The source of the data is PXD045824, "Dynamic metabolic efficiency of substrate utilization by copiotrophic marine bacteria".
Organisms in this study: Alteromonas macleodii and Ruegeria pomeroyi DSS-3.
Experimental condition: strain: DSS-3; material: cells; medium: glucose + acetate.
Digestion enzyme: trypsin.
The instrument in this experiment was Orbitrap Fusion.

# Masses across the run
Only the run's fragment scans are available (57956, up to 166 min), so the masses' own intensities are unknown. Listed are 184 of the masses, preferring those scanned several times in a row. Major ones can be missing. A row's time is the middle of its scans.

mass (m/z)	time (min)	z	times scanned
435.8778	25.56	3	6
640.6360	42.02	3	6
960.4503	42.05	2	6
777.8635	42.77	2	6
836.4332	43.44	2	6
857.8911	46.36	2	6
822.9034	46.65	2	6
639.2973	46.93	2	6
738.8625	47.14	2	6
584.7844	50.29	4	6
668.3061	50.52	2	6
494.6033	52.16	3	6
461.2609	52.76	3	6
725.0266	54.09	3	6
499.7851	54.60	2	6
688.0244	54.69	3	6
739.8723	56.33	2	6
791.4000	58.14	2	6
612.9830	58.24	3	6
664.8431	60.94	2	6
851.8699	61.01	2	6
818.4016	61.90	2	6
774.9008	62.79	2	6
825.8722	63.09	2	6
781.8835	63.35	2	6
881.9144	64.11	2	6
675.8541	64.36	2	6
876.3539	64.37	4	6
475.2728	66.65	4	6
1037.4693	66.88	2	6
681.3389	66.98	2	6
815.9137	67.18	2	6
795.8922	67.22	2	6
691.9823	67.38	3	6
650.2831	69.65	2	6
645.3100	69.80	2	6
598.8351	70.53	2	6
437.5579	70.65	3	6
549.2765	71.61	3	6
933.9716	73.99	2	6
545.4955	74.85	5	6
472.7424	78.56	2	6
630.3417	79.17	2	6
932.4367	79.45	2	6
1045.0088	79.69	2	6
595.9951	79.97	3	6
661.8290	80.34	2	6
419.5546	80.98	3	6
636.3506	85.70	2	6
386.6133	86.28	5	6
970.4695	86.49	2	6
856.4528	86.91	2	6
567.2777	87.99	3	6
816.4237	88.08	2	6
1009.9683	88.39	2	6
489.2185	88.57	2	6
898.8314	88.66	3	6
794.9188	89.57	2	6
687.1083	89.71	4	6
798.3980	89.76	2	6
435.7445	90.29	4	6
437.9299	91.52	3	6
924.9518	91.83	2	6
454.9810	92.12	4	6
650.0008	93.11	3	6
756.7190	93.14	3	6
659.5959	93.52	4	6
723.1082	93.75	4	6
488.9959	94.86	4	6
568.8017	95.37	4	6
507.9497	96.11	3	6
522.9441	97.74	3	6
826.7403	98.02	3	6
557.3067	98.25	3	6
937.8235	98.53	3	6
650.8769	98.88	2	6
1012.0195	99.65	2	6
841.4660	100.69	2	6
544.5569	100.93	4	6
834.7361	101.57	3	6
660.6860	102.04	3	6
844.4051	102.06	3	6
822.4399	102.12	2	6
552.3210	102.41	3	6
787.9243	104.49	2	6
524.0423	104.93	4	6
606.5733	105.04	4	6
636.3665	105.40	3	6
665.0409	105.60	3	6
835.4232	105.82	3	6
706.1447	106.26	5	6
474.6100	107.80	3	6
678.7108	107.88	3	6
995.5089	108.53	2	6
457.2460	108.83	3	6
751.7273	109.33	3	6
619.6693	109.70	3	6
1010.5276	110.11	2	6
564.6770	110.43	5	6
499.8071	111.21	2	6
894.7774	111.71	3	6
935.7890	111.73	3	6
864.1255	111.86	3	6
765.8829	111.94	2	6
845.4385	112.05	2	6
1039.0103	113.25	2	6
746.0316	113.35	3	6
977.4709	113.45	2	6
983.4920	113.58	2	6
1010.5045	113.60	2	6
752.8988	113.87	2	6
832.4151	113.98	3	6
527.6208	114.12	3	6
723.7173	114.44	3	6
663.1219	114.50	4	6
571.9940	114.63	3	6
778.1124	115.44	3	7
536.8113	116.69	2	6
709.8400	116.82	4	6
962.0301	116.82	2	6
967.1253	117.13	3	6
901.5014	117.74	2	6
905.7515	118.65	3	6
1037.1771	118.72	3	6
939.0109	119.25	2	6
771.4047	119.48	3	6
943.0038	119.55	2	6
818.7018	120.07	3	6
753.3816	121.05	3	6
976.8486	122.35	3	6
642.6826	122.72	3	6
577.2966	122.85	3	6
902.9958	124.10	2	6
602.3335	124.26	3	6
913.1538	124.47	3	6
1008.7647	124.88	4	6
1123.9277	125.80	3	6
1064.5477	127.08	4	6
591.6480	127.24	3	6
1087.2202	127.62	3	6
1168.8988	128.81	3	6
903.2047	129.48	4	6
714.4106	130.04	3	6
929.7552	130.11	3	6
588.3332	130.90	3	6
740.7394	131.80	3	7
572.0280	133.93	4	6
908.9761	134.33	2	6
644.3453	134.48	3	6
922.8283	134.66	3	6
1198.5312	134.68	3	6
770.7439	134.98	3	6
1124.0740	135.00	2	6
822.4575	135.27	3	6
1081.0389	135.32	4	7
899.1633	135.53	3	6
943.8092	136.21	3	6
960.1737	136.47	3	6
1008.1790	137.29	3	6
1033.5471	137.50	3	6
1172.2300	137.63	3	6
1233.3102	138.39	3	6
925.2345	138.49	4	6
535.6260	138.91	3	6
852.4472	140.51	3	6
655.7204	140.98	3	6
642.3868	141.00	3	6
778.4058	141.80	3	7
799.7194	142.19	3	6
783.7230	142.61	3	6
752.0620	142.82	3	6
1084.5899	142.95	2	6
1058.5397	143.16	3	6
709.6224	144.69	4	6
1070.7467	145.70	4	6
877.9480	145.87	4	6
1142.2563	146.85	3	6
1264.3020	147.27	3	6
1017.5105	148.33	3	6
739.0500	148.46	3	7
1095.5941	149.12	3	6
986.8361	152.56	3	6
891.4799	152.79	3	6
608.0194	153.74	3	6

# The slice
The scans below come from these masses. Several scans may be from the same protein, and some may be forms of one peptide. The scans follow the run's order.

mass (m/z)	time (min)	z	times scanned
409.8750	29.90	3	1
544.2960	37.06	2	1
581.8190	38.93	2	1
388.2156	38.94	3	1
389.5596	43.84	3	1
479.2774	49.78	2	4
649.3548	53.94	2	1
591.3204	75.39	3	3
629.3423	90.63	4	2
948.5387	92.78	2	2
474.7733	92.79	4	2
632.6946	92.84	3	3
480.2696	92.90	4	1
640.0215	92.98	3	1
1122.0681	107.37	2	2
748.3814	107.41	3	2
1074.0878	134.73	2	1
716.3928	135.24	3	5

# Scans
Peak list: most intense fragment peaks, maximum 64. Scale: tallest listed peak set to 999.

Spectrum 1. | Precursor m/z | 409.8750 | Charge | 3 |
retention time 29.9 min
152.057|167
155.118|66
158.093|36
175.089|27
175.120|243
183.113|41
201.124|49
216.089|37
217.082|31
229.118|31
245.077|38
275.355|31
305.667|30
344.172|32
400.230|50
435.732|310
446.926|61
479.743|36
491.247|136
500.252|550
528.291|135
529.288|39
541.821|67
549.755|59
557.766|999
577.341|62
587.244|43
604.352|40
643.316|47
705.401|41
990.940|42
Suggested sequence: IDEARDQGPAR (prob. 99%)
Annotation: 158.093: y1-NH3; 175.120: y1; 201.124: a2; 217.082: DE-CO internal; 229.118: b2; 245.077: DE internal; 400.230: y4; 435.732: y8++; 491.247: y9-H2O++; 500.252: y9++; 528.291: y5; 557.766: y10++; 643.316: y6

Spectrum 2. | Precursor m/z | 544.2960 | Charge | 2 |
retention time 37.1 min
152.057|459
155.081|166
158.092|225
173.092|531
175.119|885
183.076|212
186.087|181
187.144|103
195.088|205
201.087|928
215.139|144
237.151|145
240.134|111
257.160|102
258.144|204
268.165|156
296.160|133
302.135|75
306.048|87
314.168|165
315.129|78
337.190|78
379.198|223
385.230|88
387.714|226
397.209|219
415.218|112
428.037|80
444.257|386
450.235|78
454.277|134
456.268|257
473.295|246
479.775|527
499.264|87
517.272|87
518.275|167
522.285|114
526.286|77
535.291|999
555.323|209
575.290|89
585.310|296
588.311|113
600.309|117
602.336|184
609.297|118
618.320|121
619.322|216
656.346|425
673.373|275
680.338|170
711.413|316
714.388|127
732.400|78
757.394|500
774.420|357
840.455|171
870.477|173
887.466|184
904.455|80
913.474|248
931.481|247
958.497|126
Suggested sequence: EALTAEAARR (prob. 99%)
Annotation: 158.092: y1-NH3; 173.092: a2; 175.119: y1; 183.076: b2-H2O; 187.144: LT-CO internal; 201.087: b2; 215.139: LT internal; 296.160: b3-H2O; 302.135: TAE internal; 314.168: b3; 337.190: y6++; 379.198: y7-NH3++; 385.230: y3-NH3; 387.714: y7++; 397.209: b4-H2O; 415.218: b4; 444.257: y8++; 456.268: y4-NH3; 473.295: y4; 479.775: y9++; 535.291: prec-H2O++; 585.310: y5-NH3; 602.336: y5; 656.346: y6-NH3; 673.373: y6; 757.394: y7-NH3; 774.420: y7; 870.477: y8-NH3; 913.474: b9
Apparently also in the isolation window: NAEGVTPVM(+15.99)R/2 at m/z 545.27, with 186.087: b2; 315.129: b3; 518.275: y4; 619.322: y5; 904.455: y8

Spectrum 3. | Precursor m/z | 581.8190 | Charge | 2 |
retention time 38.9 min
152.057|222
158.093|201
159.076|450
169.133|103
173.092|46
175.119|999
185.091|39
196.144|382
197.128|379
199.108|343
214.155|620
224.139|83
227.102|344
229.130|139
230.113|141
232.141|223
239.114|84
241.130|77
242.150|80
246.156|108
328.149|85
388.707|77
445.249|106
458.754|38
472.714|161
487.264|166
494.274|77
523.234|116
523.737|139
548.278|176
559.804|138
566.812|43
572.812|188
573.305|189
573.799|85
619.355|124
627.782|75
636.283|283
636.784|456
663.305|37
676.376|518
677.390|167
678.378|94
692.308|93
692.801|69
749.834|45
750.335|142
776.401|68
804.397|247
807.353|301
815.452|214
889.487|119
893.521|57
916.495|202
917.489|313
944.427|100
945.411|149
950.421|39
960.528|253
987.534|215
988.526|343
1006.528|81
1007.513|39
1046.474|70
Suggested sequence: SAATRGPYLAR (prob. 99%)
Annotation: 158.093: y1-NH3; 159.076: b2; 173.092: AT internal; 175.119: y1; 229.130: y2-NH3; 230.113: b3; 246.156: y2; 458.754: y8-NH3++; 487.264: b5; 494.274: y9-NH3++; 572.812: prec-H2O++; 573.305: prec-NH3++; 619.355: y5; 676.376: y6; 776.401: a8; 804.397: b8; 815.452: y7-NH3; 889.487: a9; 916.495: y8-NH3; 917.489: b9; 960.528: a10; 987.534: y9-NH3; 988.526: b10
Apparently also in the isolation window: QIPEPETHGSDASSQR/3 at m/z 580.27, with 242.150: b2; 548.278: y5; 663.305: y6; 750.335: y7; 807.353: y8

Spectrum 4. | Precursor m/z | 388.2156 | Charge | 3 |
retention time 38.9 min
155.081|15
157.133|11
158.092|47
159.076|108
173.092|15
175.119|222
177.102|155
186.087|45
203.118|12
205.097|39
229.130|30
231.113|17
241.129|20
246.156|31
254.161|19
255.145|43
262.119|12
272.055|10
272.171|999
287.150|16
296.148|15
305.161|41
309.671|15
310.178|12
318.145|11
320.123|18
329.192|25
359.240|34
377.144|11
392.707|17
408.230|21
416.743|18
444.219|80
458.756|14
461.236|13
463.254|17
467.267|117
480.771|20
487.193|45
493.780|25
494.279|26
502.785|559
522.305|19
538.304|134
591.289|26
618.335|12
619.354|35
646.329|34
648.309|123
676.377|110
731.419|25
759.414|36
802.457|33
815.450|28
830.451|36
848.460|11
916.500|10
The same neutral mass as scan 3, at another charge and at about the same time. The peaks in common include scan 3's b2, y1, y2, y5 and y6.
Suggested sequence: SAATRGPYLAR (prob. 99%)
Annotation: 155.081: GP internal; 158.092: y1-NH3; 159.076: b2; 173.092: AT internal; 175.119: y1; 229.130: y2-NH3; 246.156: y2; 310.178: y5++; 318.145: GPY internal; 329.192: ATR internal; 359.240: y3; 408.230: y7-NH3++; 416.743: y7++; 458.756: y8-NH3++; 467.267: y8++; 493.780: y9-H2O++; 494.279: y9-H2O++ isotope; 502.785: y9++; 522.305: y4; 538.304: y10++; 619.354: y5; 676.377: y6; 815.450: y7-NH3; 916.500: y8-NH3
Apparently also in the isolation window: GAGFGDPR/2 at m/z 388.69, with 186.087: b3; 272.171: y2; 444.219: y4; 591.289: y5; 648.309: y6

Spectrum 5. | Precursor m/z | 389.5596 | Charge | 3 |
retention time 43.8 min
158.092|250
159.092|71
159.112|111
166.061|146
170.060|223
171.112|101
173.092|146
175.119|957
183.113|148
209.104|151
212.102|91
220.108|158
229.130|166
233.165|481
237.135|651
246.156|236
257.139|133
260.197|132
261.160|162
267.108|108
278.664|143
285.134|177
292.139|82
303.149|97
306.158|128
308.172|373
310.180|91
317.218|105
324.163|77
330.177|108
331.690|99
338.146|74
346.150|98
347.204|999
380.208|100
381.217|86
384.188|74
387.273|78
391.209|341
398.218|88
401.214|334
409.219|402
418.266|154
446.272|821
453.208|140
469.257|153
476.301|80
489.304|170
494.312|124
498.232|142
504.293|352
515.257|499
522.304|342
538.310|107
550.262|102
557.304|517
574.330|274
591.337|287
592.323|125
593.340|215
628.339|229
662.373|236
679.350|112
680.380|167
Suggested sequence: VHATIAQVTAR (prob. 99%)
Annotation: 158.092: y1-NH3; 173.092: AT internal; 175.119: y1; 209.104: HA internal; 229.130: y2-NH3; 237.135: b2; 246.156: y2; 278.664: y5-H2O++; 308.172: b3; 330.177: y3-NH3; 347.204: y3; 391.209: b4-H2O; 409.219: b4; 446.272: y4; 504.293: b5-H2O; 522.304: b5; 557.304: y5-NH3; 574.330: y5; 593.340: b6; 628.339: y6-NH3
Apparently also in the isolation window: SVHEPMATGLK/3 at m/z 390.54, with 260.197: y2; 317.218: y3; 418.266: y4; 453.208: b4; 489.304: y5; 550.262: b5

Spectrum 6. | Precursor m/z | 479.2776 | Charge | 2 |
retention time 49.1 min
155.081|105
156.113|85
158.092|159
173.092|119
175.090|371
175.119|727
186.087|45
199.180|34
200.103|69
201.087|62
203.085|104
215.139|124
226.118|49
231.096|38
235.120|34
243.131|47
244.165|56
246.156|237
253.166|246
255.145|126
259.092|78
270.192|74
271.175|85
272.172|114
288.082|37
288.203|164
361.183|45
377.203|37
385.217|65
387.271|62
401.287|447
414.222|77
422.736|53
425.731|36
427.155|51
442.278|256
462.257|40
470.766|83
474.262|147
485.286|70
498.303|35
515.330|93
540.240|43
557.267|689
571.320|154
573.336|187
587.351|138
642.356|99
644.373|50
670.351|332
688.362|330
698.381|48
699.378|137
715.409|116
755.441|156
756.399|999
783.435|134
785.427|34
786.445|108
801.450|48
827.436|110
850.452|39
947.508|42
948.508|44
Suggested sequence: LRDGDLLR (prob. 99%)
Annotation: 158.092: y1-NH3; 175.119: y1; 253.166: b2-NH3; 270.192: b2; 271.175: y2-NH3; 288.082: DGD internal; 288.203: y2; 385.217: b3; 401.287: y3; 414.222: y7-NH3++; 422.736: y7++; 470.766: prec-NH3++; 498.303: y4-H2O; 540.240: b5-NH3; 557.267: b5; 573.336: y5; 670.351: b6; 688.362: y6; 755.441: a7; 783.435: b7; 827.436: y7-NH3
Apparently also in the isolation window: AMGGAEGLPR/2 at m/z 479.74, with 203.085: b2; 272.172: y2; 442.278: y4; 571.320: y5; 642.356: y6; 699.378: y7; 756.399: y8

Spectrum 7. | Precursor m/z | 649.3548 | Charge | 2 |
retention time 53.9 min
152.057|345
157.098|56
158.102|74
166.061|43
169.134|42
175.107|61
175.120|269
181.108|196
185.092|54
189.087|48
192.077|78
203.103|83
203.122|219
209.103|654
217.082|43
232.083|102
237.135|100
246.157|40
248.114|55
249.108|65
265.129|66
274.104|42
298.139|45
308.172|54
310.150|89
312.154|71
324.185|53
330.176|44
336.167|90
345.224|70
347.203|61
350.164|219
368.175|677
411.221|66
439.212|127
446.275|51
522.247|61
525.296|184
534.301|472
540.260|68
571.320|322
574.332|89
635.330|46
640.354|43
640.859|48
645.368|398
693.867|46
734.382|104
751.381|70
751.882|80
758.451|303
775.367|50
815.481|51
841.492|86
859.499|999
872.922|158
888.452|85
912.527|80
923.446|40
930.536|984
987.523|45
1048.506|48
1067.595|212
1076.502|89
Against scan 5, this peptide measures about 131.04 Da heavier. Recurring here: that scan's y1, y2, y3, y4 and y5. Shifted by that mass: scan 5's b2 to 368.175 (b3 here), b3 to 439.212 (b4 here), b4 to 540.260 (b5 here).
Suggested sequence: MVHATIAQVTAR (prob. 99%)
Annotation: 175.120: y1; 181.108: HA-CO internal; 203.122: a2; 209.103: HA internal; 237.135: VH internal; 246.157: y2; 308.172: VHA internal; 310.150: HAT internal; 330.176: y3-NH3; 347.203: y3; 350.164: b3-H2O; 368.175: b3; 439.212: b4; 446.275: y4; 522.247: b5-H2O; 525.296: y10-H2O++; 534.301: y10++; 540.260: b5; 574.332: y5; 635.330: b6-H2O; 640.354: prec-H2O++; 640.859: prec-H2O++ isotope; 645.368: y6; 758.451: y7; 841.492: y8-H2O; 859.499: y8; 912.527: y9-H2O; 930.536: y9; 1067.595: y10
Apparently also in the isolation window: TTGADDRPVYHYPEAVR/3 at m/z 649.65, with 203.103: b2; 345.224: y3; 571.320: y5; 734.382: y6; 1076.502: b10

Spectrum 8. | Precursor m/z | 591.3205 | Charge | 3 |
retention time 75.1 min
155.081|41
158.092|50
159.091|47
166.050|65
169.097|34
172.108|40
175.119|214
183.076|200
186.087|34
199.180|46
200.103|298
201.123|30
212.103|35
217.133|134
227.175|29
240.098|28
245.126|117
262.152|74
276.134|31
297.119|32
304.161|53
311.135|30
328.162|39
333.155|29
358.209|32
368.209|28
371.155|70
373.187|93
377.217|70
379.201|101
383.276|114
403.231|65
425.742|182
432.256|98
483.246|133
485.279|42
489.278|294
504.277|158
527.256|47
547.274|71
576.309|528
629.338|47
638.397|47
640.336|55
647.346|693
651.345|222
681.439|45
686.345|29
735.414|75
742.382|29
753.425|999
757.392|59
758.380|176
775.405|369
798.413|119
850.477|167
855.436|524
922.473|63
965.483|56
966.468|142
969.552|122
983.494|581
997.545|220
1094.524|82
Suggested sequence: ILRPASDPFQASGGLSR (prob. 99%)
Annotation: 158.092: y1-NH3; 169.097: PA internal; 175.119: y1; 199.180: a2; 201.123: LS internal; 227.175: b2; 245.126: y2-NH3; 262.152: y2; 276.134: FQ internal; 358.209: y3-NH3; 368.209: b7-H2O++; 371.155: PASD internal; 373.187: PFQ internal; 377.217: b7++; 379.201: y8-H2O++; 383.276: b3; 425.742: b8++; 432.256: y4; 489.278: y5; 576.309: y6; 629.338: y7-H2O; 638.397: b6; 647.346: y7; 735.414: b7-H2O; 753.425: b7; 757.392: y8-H2O; 758.380: y8-NH3; 775.405: y8; 850.477: b8; 922.473: y9; 969.552: a9; 997.545: b9
Apparently also in the isolation window: AQQGFFTVER/2 at m/z 591.80, with 200.103: b2; 304.161: y2; 328.162: b3; 403.231: y3; 504.277: y4; 651.345: y5; 798.413: y6; 855.436: y7; 983.494: y8

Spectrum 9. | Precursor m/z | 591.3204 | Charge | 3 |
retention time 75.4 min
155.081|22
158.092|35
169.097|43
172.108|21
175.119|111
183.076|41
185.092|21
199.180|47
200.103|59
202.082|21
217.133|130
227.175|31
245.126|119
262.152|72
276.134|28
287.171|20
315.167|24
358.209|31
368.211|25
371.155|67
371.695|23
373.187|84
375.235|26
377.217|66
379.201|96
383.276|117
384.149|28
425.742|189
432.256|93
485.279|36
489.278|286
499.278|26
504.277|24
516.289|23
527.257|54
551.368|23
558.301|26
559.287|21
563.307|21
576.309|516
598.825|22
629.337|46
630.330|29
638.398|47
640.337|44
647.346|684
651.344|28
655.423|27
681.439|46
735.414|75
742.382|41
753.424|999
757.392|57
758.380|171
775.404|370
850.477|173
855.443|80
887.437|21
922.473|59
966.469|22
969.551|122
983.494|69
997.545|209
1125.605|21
The same precursor as scan 8 and at about the same time. Shared peaks include scan 8's y1, y2, y4, y5, y6, y7, y8 and y9.
Suggested sequence: ILRPASDPFQASGGLSR (prob. 99%)
Annotation: 158.092: y1-NH3; 169.097: PA internal; 172.108: QA-CO internal; 175.119: y1; 199.180: a2; 200.103: QA internal; 202.082: SGG internal; 227.175: b2; 245.126: y2-NH3; 262.152: y2; 276.134: FQ internal; 315.167: SGGL internal; 358.209: y3-NH3; 368.211: b7-H2O++; 371.155: PASD internal; 373.187: PFQ internal; 375.235: y3; 377.217: b7++; 379.201: y8-H2O++; 383.276: b3; 425.742: b8++; 432.256: y4; 489.278: y5; 499.278: b9++; 551.368: b5; 558.301: y6-H2O; 559.287: y6-NH3; 563.307: b10++; 576.309: y6; 598.825: b11++; 629.337: y7-H2O; 638.398: b6; 647.346: y7; 735.414: b7-H2O; 753.424: b7; 757.392: y8-H2O; 758.380: y8-NH3; 775.404: y8; 850.477: b8; 922.473: y9; 969.551: a9; 997.545: b9; 1125.605: b10

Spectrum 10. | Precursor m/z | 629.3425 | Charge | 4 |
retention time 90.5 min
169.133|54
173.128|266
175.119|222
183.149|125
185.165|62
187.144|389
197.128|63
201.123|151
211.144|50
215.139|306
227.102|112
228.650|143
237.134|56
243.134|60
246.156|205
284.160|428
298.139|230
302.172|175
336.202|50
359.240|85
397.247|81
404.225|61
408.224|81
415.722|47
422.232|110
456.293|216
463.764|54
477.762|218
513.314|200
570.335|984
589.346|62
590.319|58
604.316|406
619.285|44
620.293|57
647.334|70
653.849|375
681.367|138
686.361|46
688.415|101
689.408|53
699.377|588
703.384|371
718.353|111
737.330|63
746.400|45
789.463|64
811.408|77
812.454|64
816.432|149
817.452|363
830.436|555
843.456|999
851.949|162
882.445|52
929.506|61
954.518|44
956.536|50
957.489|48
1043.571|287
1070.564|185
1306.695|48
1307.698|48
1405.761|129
Suggested sequence: MSGASGKVPAAIHVVPEALEGGPIAR (prob. 99%)
Annotation: 169.133: VP-CO internal; 175.119: y1; 183.149: PI-CO internal; 197.128: VP internal; 211.144: PI internal; 215.139: LE-CO internal; 227.102: PE internal; 228.650: y4++; 237.134: HV internal; 243.134: LE internal; 246.156: y2; 298.139: PEA internal; 336.202: HVV internal; 359.240: y3; 456.293: y4; 513.314: y5; 570.335: y6; 589.346: PAAIHV internal; 604.316: b13++; 619.285: b7; 653.849: b14++; 681.367: y7-H2O; 699.377: y7; 703.384: b15++; 718.353: b8; 812.454: y8; 816.432: b17++; 851.949: b18++; 957.489: b11; 1070.564: b12; 1306.695: b14; 1307.698: b14 isotope; 1405.761: b15
Apparently also in the isolation window: RADFITLHVPLTDQTR/3 at m/z 628.34, with 404.225: y3; 817.452: b7; 830.436: y7; 929.506: y8; 954.518: b8

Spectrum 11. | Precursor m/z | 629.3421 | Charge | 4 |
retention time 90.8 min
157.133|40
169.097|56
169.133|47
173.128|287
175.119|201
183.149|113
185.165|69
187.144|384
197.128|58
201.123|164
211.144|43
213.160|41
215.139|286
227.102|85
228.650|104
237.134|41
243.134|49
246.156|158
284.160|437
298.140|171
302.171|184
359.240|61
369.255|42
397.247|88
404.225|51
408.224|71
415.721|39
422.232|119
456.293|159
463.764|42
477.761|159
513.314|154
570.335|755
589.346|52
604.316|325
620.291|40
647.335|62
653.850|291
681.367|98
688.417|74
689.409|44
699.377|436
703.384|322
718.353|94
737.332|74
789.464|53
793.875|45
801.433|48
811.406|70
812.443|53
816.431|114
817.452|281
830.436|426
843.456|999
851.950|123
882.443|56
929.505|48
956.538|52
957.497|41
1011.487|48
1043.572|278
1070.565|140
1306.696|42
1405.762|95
The same precursor as scan 10 and at about the same time. Shared peaks include that scan's y1, y2, y3, y4, y4++, y5, y6 and y7.
Suggested sequence: MSGASGKVPAAIHVVPEALEGGPIAR (prob. 99%)
Annotation: 175.119: y1; 228.650: y4++; 246.156: y2; 298.140: PEA internal; 359.240: y3; 456.293: y4; 513.314: y5; 570.335: y6; 589.346: PAAIHV internal; 604.316: b13++; 653.850: b14++; 681.367: y7-H2O; 699.377: y7; 703.384: b15++; 718.353: b8; 816.431: b17++; 851.950: b18++; 1070.565: b12; 1306.696: b14; 1405.762: b15
Apparently also in the isolation window: RADFITLHVPLTDQTR/3 at m/z 628.34, with 404.225: y3; 817.452: b7; 830.436: y7; 929.505: y8

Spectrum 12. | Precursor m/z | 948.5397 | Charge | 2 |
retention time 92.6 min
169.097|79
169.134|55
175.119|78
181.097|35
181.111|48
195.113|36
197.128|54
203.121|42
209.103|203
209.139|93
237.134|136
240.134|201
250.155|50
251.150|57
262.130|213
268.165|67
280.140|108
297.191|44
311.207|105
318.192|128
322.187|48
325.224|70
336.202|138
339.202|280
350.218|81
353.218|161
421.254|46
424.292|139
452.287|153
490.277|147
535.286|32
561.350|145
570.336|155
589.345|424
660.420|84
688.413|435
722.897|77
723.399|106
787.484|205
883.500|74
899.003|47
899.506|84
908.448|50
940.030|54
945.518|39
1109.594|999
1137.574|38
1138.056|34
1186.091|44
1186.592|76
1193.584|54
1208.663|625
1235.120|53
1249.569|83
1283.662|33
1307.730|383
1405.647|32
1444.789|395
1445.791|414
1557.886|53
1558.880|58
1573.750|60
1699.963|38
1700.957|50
Relative to scan 11, this peptide measures about 618.27 Da lighter. Recurring here: that scan's y1 and y6. Moved by the same mass: that scan's b12 to 452.287 (b5 here), b14 to 688.413 (b7 here), b15 to 787.484 (b8 here).
Suggested sequence: VPAAIHVVPEALEGGPIAR (prob. 99%)
Annotation: 169.097: PA internal; 169.134: a2; 175.119: y1; 197.128: b2; 209.139: HV-CO internal; 237.134: HV internal; 240.134: PAA internal; 250.155: b3-H2O; 251.150: IH internal; 268.165: b3; 311.207: a4; 322.187: AIH internal; 336.202: HVV internal; 339.202: b4; 350.218: IHV internal; 353.218: PAAI internal; 421.254: AIHV internal; 424.292: a5; 452.287: b5; 490.277: PAAIH internal; 561.350: a6; 570.336: y6; 589.345: b6; 660.420: a7; 688.413: b7; 722.897: y14++; 723.399: y14++ isotope; 787.484: b8; 883.500: y9; 899.003: y18++; 899.506: y18++ isotope; 940.030: prec-NH3++; 1109.594: y11; 1208.663: y12; 1307.730: y13; 1444.789: y14; 1445.791: y14 isotope; 1557.886: y15; 1558.880: y15 isotope
Apparently also in the isolation window: HAAPPPPPVEHVWHVAVDGQTSGPFSK/3 at m/z 948.81, with 209.103: b2; 280.140: b3; 535.286: y5; 908.448: y9; 1193.584: y12

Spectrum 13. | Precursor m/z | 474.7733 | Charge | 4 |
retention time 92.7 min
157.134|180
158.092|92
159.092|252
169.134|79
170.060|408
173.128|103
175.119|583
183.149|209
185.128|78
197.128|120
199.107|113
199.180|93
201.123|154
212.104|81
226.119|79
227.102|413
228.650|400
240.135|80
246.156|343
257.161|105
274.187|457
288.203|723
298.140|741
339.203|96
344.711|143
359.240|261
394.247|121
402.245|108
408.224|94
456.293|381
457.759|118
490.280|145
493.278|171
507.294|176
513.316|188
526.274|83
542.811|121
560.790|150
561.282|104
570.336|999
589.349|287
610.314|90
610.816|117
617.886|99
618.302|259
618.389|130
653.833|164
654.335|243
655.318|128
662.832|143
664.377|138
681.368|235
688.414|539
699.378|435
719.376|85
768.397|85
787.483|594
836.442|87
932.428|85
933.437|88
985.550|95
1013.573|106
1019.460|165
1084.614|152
Same neutral mass as scan 12, at another charge and at about the same time. Recurring here: scan 12's b2, b4, b6, b7, b8, y1 and y6.
Suggested sequence: VPAAIHVVPEALEGGPIAR (prob. 99%)
Annotation: 157.134: AI-CO internal; 158.092: y1-NH3; 169.134: a2; 175.119: y1; 185.128: AI internal; 197.128: b2; 199.107: PE-CO internal; 212.104: GGP internal; 227.102: PE internal; 228.650: y4++; 240.135: PAA internal; 246.156: y2; 257.161: y5++; 298.140: PEA internal; 339.203: b4; 344.711: b7++; 359.240: y3; 394.247: b8++; 456.293: y4; 490.280: PAAIH internal; 507.294: b10++; 513.316: y5; 542.811: b11++; 570.336: y6; 589.349: b6; 681.368: y7-H2O; 688.414: b7; 699.378: y7; 787.483: b8; 1013.573: b10; 1084.614: b11

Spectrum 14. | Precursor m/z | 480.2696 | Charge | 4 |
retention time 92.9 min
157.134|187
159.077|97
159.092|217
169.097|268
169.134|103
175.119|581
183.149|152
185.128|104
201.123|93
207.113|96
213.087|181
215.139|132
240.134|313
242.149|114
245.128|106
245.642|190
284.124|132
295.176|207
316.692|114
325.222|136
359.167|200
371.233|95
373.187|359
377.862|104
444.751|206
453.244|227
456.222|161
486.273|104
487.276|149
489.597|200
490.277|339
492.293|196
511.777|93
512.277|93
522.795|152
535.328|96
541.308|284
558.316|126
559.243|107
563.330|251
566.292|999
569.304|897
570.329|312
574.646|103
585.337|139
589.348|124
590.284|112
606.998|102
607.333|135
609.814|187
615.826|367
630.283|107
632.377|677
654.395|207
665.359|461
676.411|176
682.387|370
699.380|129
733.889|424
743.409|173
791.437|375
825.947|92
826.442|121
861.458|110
Relative to scan 12, this peptide measures about 21.98 Da heavier. The peaks in common include scan 12's b6, y1 and y6. Shifted by that mass, divided by the ion's charge: scan 12's y14++ to 733.889.
Suggested sequence: VPAAIHVVPEALEGGPIAR, carrying a sodium ion in place of a proton (+21.982 Da) at an undetermined site (prob. 90%)
Annotation: 169.134: a2; 175.119: y1; 240.134: PAA internal; 295.176: b6++; 489.597: y14+++; 490.277: PAAIH internal; 566.292: y11++; 570.329: y6; 574.646: y17+++; 589.348: b6; 606.998: y18+++; 607.333: y18+++ isotope; 615.826: y12++; 665.359: y13++; 699.380: y7; 733.889: y14++; 825.947: y16++; 826.442: y16++ isotope; 861.458: y17++

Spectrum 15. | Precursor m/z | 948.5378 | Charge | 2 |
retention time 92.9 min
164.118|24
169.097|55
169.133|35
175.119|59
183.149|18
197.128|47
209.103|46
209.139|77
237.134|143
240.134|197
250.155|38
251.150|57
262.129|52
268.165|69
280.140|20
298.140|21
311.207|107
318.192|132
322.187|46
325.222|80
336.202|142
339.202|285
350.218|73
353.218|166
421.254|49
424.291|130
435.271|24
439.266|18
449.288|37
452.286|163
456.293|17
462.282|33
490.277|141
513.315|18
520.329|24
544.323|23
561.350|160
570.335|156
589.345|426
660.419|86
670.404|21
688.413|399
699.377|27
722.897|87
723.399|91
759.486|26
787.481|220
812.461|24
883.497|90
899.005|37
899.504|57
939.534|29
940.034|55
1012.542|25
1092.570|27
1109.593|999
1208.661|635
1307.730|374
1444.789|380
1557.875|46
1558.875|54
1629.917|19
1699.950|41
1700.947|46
The same neutral mass as scan 13, in a different charge state and at about the same time. The peaks in common include scan 13's b6, b7, b8, y1, y4, y5, y6 and y7.
Suggested sequence: VPAAIHVVPEALEGGPIAR (prob. 99%)
Annotation: 169.097: PA internal; 169.133: a2; 175.119: y1; 197.128: b2; 209.139: HV-CO internal; 237.134: HV internal; 240.134: PAA internal; 250.155: b3-H2O; 251.150: IH internal; 268.165: b3; 298.140: PEA internal; 311.207: a4; 322.187: AIH internal; 336.202: HVV internal; 339.202: b4; 350.218: IHV internal; 353.218: PAAI internal; 421.254: AIHV internal; 424.291: a5; 439.266: y4-NH3; 449.288: IHVV internal; 452.286: b5; 456.293: y4; 490.277: PAAIH internal; 513.315: y5; 561.350: a6; 570.335: y6; 589.345: b6; 660.419: a7; 670.404: b7-H2O; 688.413: b7; 699.377: y7; 722.897: y14++; 723.399: y14++ isotope; 759.486: a8; 787.481: b8; 812.461: y8; 883.497: y9; 899.005: y18++; 899.504: y18++ isotope; 939.534: prec-H2O++; 940.034: prec-H2O++ isotope; 1012.542: y10; 1092.570: y11-NH3; 1109.593: y11; 1208.661: y12; 1307.730: y13; 1444.789: y14; 1557.875: y15; 1558.875: y15 isotope; 1699.950: y17; 1700.947: y17 isotope

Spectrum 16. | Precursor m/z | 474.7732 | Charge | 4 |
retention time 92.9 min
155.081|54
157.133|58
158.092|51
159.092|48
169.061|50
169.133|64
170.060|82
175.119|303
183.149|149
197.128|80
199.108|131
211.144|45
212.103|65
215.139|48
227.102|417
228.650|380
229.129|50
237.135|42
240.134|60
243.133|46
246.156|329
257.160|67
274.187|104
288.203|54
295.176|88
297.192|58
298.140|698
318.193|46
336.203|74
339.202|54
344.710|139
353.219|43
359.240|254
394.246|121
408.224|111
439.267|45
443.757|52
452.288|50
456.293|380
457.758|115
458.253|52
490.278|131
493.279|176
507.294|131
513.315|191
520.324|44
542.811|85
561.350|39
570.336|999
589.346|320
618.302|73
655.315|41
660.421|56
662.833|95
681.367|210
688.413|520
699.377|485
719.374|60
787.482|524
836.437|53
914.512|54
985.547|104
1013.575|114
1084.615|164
The same precursor as scan 13 and at about the same time. The peaks in common include that scan's y2, y3, y4, y4++, y5, y5++, y6 and y7.
Suggested sequence: VPAAIHVVPEALEGGPIAR (prob. 99%)
Annotation: 155.081: GP internal; 158.092: y1-NH3; 169.133: a2; 175.119: y1; 183.149: PI-CO internal; 197.128: b2; 199.108: PE-CO internal; 211.144: PI internal; 212.103: GGP internal; 215.139: LE-CO internal; 227.102: PE internal; 228.650: y4++; 229.129: y2-NH3; 237.135: HV internal; 240.134: PAA internal; 243.133: LE internal; 246.156: y2; 257.160: y5++; 295.176: b6++; 298.140: PEA internal; 336.203: HVV internal; 339.202: b4; 344.710: b7++; 353.219: PAAI internal; 359.240: y3; 394.246: b8++; 439.267: y4-NH3; 452.288: b5; 456.293: y4; 490.278: PAAIH internal; 507.294: b10++; 513.315: y5; 542.811: b11++; 561.350: a6; 570.336: y6; 589.346: b6; 660.421: a7; 681.367: y7-H2O; 688.413: b7; 699.377: y7; 787.482: b8; 1013.575: b10; 1084.615: b11

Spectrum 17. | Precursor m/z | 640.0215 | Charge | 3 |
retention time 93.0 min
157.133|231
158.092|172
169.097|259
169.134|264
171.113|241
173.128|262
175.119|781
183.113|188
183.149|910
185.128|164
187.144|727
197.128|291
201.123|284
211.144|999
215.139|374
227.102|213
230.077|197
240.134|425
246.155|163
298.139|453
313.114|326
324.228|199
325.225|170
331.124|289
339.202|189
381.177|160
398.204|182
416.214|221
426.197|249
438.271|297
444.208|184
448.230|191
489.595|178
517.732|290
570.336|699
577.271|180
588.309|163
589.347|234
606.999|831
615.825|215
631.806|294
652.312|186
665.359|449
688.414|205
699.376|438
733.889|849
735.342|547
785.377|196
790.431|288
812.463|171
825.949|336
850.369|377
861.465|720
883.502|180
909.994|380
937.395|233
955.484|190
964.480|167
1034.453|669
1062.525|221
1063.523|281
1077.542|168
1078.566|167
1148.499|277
The same neutral mass as scan 14, at another charge and at about the same time. The peaks in common include scan 14's y6, y7, y12++, y13++, y14++, y16++, y17++ and y18+++.
Suggested sequence: VPAAIHVVPEALEGGPIAR and a sodium ion in place of a proton (+21.982 Da), position not fixed by the fragments (prob. 90%)
Annotation: 158.092: y1-NH3; 169.134: a2; 175.119: y1; 197.128: b2; 240.134: PAA internal; 246.155: y2; 339.202: b4; 570.336: y6; 589.347: b6; 606.999: y18+++; 615.825: y12++; 665.359: y13++; 688.414: b7; 699.376: y7; 733.889: y14++; 790.431: y15++; 812.463: y8; 825.949: y16++; 861.465: y17++; 883.502: y9; 909.994: y18++

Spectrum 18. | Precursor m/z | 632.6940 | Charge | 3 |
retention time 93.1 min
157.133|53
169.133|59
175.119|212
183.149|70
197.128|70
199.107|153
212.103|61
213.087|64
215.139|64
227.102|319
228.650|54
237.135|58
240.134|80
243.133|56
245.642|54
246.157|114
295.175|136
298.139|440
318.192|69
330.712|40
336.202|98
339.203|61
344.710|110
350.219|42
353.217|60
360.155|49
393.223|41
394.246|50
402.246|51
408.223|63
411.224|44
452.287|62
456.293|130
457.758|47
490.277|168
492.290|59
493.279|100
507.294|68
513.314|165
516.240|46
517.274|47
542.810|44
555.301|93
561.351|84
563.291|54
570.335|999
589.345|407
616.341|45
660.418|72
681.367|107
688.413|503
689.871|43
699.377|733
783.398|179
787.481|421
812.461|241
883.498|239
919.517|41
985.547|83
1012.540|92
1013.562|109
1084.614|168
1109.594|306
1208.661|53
The same neutral mass as scan 15, at another charge and at about the same time. Recurring here: that scan's y5, y6, y7, y8, y9, y10, y11 and y12.
Suggested sequence: VPAAIHVVPEALEGGPIAR (prob. 99%)
Annotation: 169.133: a2; 175.119: y1; 197.128: b2; 199.107: PE-CO internal; 212.103: GGP internal; 215.139: LE-CO internal; 227.102: PE internal; 228.650: y4++; 237.135: HV internal; 240.134: PAA internal; 243.133: LE internal; 246.157: y2; 295.175: b6++; 298.139: PEA internal; 336.202: HVV internal; 339.203: b4; 344.710: b7++; 350.219: IHV internal; 353.217: PAAI internal; 393.223: AAIH internal; 394.246: b8++; 411.224: PEAL internal; 452.287: b5; 456.293: y4; 490.277: PAAIH internal; 507.294: b10++; 513.314: y5; 542.810: b11++; 555.301: y11++; 561.351: a6; 570.335: y6; 589.345: b6; 660.418: a7; 681.367: y7-H2O; 688.413: b7; 699.377: y7; 787.481: b8; 812.461: y8; 883.498: y9; 1012.540: y10; 1084.614: b11; 1109.594: y11; 1208.661: y12

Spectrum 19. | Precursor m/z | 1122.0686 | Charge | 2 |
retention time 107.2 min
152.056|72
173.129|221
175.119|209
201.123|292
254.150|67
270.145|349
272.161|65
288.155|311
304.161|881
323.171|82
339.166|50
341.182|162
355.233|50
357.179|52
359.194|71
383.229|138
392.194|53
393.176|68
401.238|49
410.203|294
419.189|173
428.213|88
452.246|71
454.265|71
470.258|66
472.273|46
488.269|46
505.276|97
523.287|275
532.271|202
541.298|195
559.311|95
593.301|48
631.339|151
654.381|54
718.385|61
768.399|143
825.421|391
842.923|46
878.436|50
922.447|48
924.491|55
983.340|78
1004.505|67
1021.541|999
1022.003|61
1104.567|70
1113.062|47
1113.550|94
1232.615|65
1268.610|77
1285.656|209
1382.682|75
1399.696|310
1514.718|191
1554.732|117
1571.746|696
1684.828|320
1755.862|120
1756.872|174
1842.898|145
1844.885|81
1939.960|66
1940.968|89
Suggested sequence: SLSLSALGDNYTPVGHVLDER (prob. 99%)
Annotation: 173.129: a2; 175.119: y1; 201.123: b2; 254.150: PVG internal; 270.145: b3-H2O; 272.161: LSA internal; 288.155: b3; 304.161: y2; 357.179: ALGD internal; 359.194: SLSA internal; 383.229: b4-H2O; 401.238: b4; 419.189: y3; 470.258: b5-H2O; 488.269: b5; 532.271: y4; 541.298: b6-H2O; 559.311: b6; 631.339: y5; 654.381: b7-H2O; 768.399: y6; 825.421: y7; 842.923: y15++; 878.436: y16++; 924.491: y8; 1021.541: y9; 1022.003: y19++; 1113.062: prec-H2O++; 1113.550: prec-NH3++; 1285.656: y11; 1399.696: y12; 1514.718: y13; 1571.746: y14; 1684.828: y15; 1755.862: y16; 1756.872: y16 isotope; 1842.898: y17; 1939.960: b19; 1940.968: b19 isotope

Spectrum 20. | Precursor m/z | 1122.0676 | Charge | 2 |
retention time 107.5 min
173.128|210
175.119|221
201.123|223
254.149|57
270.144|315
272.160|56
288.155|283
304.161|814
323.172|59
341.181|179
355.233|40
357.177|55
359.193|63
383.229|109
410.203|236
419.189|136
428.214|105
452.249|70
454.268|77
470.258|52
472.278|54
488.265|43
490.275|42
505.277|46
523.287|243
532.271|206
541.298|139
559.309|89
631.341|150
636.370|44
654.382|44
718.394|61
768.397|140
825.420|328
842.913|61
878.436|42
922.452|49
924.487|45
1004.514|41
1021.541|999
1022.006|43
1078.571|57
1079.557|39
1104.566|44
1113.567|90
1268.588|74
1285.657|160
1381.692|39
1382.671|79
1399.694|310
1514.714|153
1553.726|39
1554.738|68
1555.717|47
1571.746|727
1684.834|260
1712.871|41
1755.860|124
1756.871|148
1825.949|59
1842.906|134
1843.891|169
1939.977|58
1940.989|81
The same precursor as scan 19 and at about the same time. Recurring here: that scan's y13, y14, y15, y15++, y16, y16++, y17 and y19++.
Suggested sequence: SLSLSALGDNYTPVGHVLDER (prob. 99%)
Annotation: 173.128: a2; 175.119: y1; 201.123: b2; 254.149: PVG internal; 270.144: b3-H2O; 272.160: LSA internal; 288.155: b3; 304.161: y2; 357.177: ALGD internal; 359.193: SLSA internal; 383.229: b4-H2O; 419.189: y3; 470.258: b5-H2O; 488.265: b5; 490.275: PVGHV internal; 532.271: y4; 541.298: b6-H2O; 559.309: b6; 631.341: y5; 654.382: b7-H2O; 768.397: y6; 825.420: y7; 842.913: y15++; 878.436: y16++; 924.487: y8; 1004.514: y9-NH3; 1021.541: y9; 1022.006: y19++; 1104.566: y10-H2O; 1285.657: y11; 1381.692: y12-H2O; 1382.671: y12-NH3; 1399.694: y12; 1514.714: y13; 1553.726: y14-H2O; 1554.738: y14-H2O isotope; 1571.746: y14; 1684.834: y15; 1755.860: y16; 1756.871: y16 isotope; 1842.906: y17; 1939.977: b19; 1940.989: b19 isotope

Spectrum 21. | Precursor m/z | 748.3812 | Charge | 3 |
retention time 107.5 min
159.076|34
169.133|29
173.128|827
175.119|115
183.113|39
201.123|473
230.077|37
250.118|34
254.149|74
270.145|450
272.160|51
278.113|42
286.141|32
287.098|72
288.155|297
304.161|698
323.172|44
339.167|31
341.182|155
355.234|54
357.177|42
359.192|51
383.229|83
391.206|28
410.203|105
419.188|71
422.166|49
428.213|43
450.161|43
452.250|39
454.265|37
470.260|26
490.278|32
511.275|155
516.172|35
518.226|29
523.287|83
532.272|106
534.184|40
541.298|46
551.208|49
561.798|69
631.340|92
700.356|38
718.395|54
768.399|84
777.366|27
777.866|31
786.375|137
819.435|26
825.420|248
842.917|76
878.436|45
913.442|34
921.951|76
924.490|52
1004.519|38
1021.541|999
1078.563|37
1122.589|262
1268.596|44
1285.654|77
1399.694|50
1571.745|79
Same neutral mass as scan 19, in a different charge state and at about the same time. Recurring here: scan 19's y7, y8, y9, y11, y12, y14, y15++ and y16++.
Suggested sequence: SLSLSALGDNYTPVGHVLDER (prob. 99%)
Annotation: 159.076: SA internal; 173.128: a2; 175.119: y1; 183.113: b2-H2O; 201.123: b2; 230.077: DN internal; 250.118: NY-CO internal; 254.149: PVG internal; 270.145: b3-H2O; 272.160: LSA internal; 278.113: NY internal; 286.141: LGD internal; 287.098: GDN internal; 288.155: b3; 304.161: y2; 357.177: ALGD internal; 359.192: SLSA internal; 383.229: b4-H2O; 391.206: PVGH internal; 419.188: y3; 450.161: GDNY internal; 470.260: b5-H2O; 490.278: PVGHV internal; 511.275: y9++; 532.272: y4; 541.298: b6-H2O; 561.798: y10++; 631.340: y5; 700.356: y12++; 768.399: y6; 777.366: y14-H2O++; 777.866: y14-NH3++; 786.375: y14++; 825.420: y7; 842.917: y15++; 878.436: y16++; 913.442: y17-NH3++; 921.951: y17++; 924.490: y8; 1004.519: y9-NH3; 1021.541: y9; 1122.589: y10; 1285.654: y11; 1399.694: y12; 1571.745: y14

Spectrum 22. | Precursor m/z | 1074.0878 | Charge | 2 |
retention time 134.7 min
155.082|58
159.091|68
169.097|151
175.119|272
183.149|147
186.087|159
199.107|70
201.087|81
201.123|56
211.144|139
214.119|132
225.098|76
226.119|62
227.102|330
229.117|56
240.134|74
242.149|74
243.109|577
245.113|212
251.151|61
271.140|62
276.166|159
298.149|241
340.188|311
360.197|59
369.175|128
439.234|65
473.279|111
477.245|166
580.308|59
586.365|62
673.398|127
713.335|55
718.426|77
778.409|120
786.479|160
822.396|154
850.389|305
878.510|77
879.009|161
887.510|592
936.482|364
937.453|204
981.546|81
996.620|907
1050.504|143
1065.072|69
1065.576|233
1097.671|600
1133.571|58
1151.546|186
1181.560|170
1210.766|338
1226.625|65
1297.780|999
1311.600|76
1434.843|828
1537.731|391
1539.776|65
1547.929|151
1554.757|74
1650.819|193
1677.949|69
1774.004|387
Suggested sequence: ANGMPELHSLTPILSILQGR (prob. 99%)
Annotation: 175.119: y1; 183.149: PI-CO internal; 186.087: b2; 199.107: TP internal; 201.123: SL internal; 211.144: PI internal; 225.098: b3-H2O; 227.102: PE internal; 242.149: LQ internal; 243.109: b3; 251.151: LH internal; 340.188: PEL internal; 360.197: y3; 473.279: y4; 477.245: PELH internal; 586.365: y5; 673.398: y6; 713.335: b7; 786.479: y7; 822.396: a8; 850.389: b8; 878.510: y16-H2O++; 879.009: y16-NH3++; 887.510: y16++; 981.546: y18++; 996.620: y9; 1050.504: b10; 1065.072: prec-H2O++; 1065.576: prec-NH3++; 1097.671: y10; 1151.546: b11; 1210.766: y11; 1297.780: y12; 1434.843: y13; 1547.929: y14; 1774.004: y16

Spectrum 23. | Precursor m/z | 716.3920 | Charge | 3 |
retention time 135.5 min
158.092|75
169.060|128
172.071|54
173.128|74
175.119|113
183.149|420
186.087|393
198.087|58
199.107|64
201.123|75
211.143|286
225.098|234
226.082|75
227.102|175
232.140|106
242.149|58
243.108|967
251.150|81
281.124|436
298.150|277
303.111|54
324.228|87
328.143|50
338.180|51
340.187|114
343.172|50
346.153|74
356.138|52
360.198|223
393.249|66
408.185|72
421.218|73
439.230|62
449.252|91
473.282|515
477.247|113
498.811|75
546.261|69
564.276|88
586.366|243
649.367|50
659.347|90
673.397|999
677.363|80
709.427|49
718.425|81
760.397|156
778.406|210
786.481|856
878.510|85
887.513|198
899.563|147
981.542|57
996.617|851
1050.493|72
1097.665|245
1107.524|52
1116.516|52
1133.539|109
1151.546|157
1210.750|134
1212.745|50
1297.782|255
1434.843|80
Same neutral mass as scan 22, in a different charge state. The peaks in common include scan 22's y7, y9, y10, y11, y12, y13, y16++ and y18++.
Suggested sequence: ANGMPELHSLTPILSILQGR (prob. 99%)
Annotation: 158.092: a2; 169.060: b2-NH3; 172.071: NG internal; 173.128: SL-CO internal; 175.119: y1; 183.149: PI-CO internal; 186.087: b2; 199.107: TP internal; 201.123: SL internal; 211.143: PI internal; 225.098: b3-H2O; 226.082: b3-NH3; 227.102: PE internal; 232.140: y2; 242.149: LQ internal; 243.108: b3; 251.150: LH internal; 303.111: NGM internal; 324.228: PIL internal; 338.180: LHS internal; 340.187: PEL internal; 343.172: y3-NH3; 356.138: b4-H2O; 360.198: y3; 439.230: HSLT internal; 473.282: y4; 477.247: PELH internal; 498.811: y9++; 564.276: PELHS internal; 586.366: y5; 673.397: y6; 677.363: PELHSL internal; 786.481: y7; 878.510: y16-H2O++; 887.513: y16++; 899.563: y8; 981.542: y18++; 996.617: y9; 1050.493: b10; 1097.665: y10; 1133.539: b11-H2O; 1151.546: b11; 1210.750: y11; 1297.782: y12; 1434.843: y13

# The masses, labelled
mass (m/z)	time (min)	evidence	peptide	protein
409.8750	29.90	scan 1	IDEARDQGPAR	edd
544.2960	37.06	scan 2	EALTAEAARR	edd
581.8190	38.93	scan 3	SAATRGPYLAR	edd
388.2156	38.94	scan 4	SAATRGPYLAR	edd
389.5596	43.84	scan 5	VHATIAQVTAR	edd
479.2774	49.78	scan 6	LRDGDLLR	edd
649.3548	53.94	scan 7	MVHATIAQVTAR	edd
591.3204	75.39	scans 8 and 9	ILRPASDPFQASGGLSR	edd
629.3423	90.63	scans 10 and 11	MSGASGKVPAAIHVVPEALEGGPIAR	edd
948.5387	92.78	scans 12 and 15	VPAAIHVVPEALEGGPIAR	edd
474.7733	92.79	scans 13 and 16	VPAAIHVVPEALEGGPIAR	edd
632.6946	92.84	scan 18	VPAAIHVVPEALEGGPIAR	edd
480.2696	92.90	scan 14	VPAAIHVVPEALEGGPIAR with a sodium ion in place of a proton (+21.982 Da); the site is not settled	edd
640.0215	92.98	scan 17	VPAAIHVVPEALEGGPIAR with a sodium ion in place of a proton (+21.982 Da) (unlocalised)	edd
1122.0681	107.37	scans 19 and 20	SLSLSALGDNYTPVGHVLDER	edd
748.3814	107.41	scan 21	SLSLSALGDNYTPVGHVLDER	edd
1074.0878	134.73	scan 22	ANGMPELHSLTPILSILQGR	edd
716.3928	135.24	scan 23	ANGMPELHSLTPILSILQGR	edd

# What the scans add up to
- Scans 1, 2, 3, 4, 5, 6, 7, 8, 9, 10, 11, 12, 13, 14, 15, 16, 17, 18, 19, 20, 21, 22 and 23: 11 peptides of Phosphogluconate dehydratase (edd, Q5LP20). These scans cover residues 1-12, 17-38, 255-285, 406-422, 481-500 and 512-545 of its 601 residues.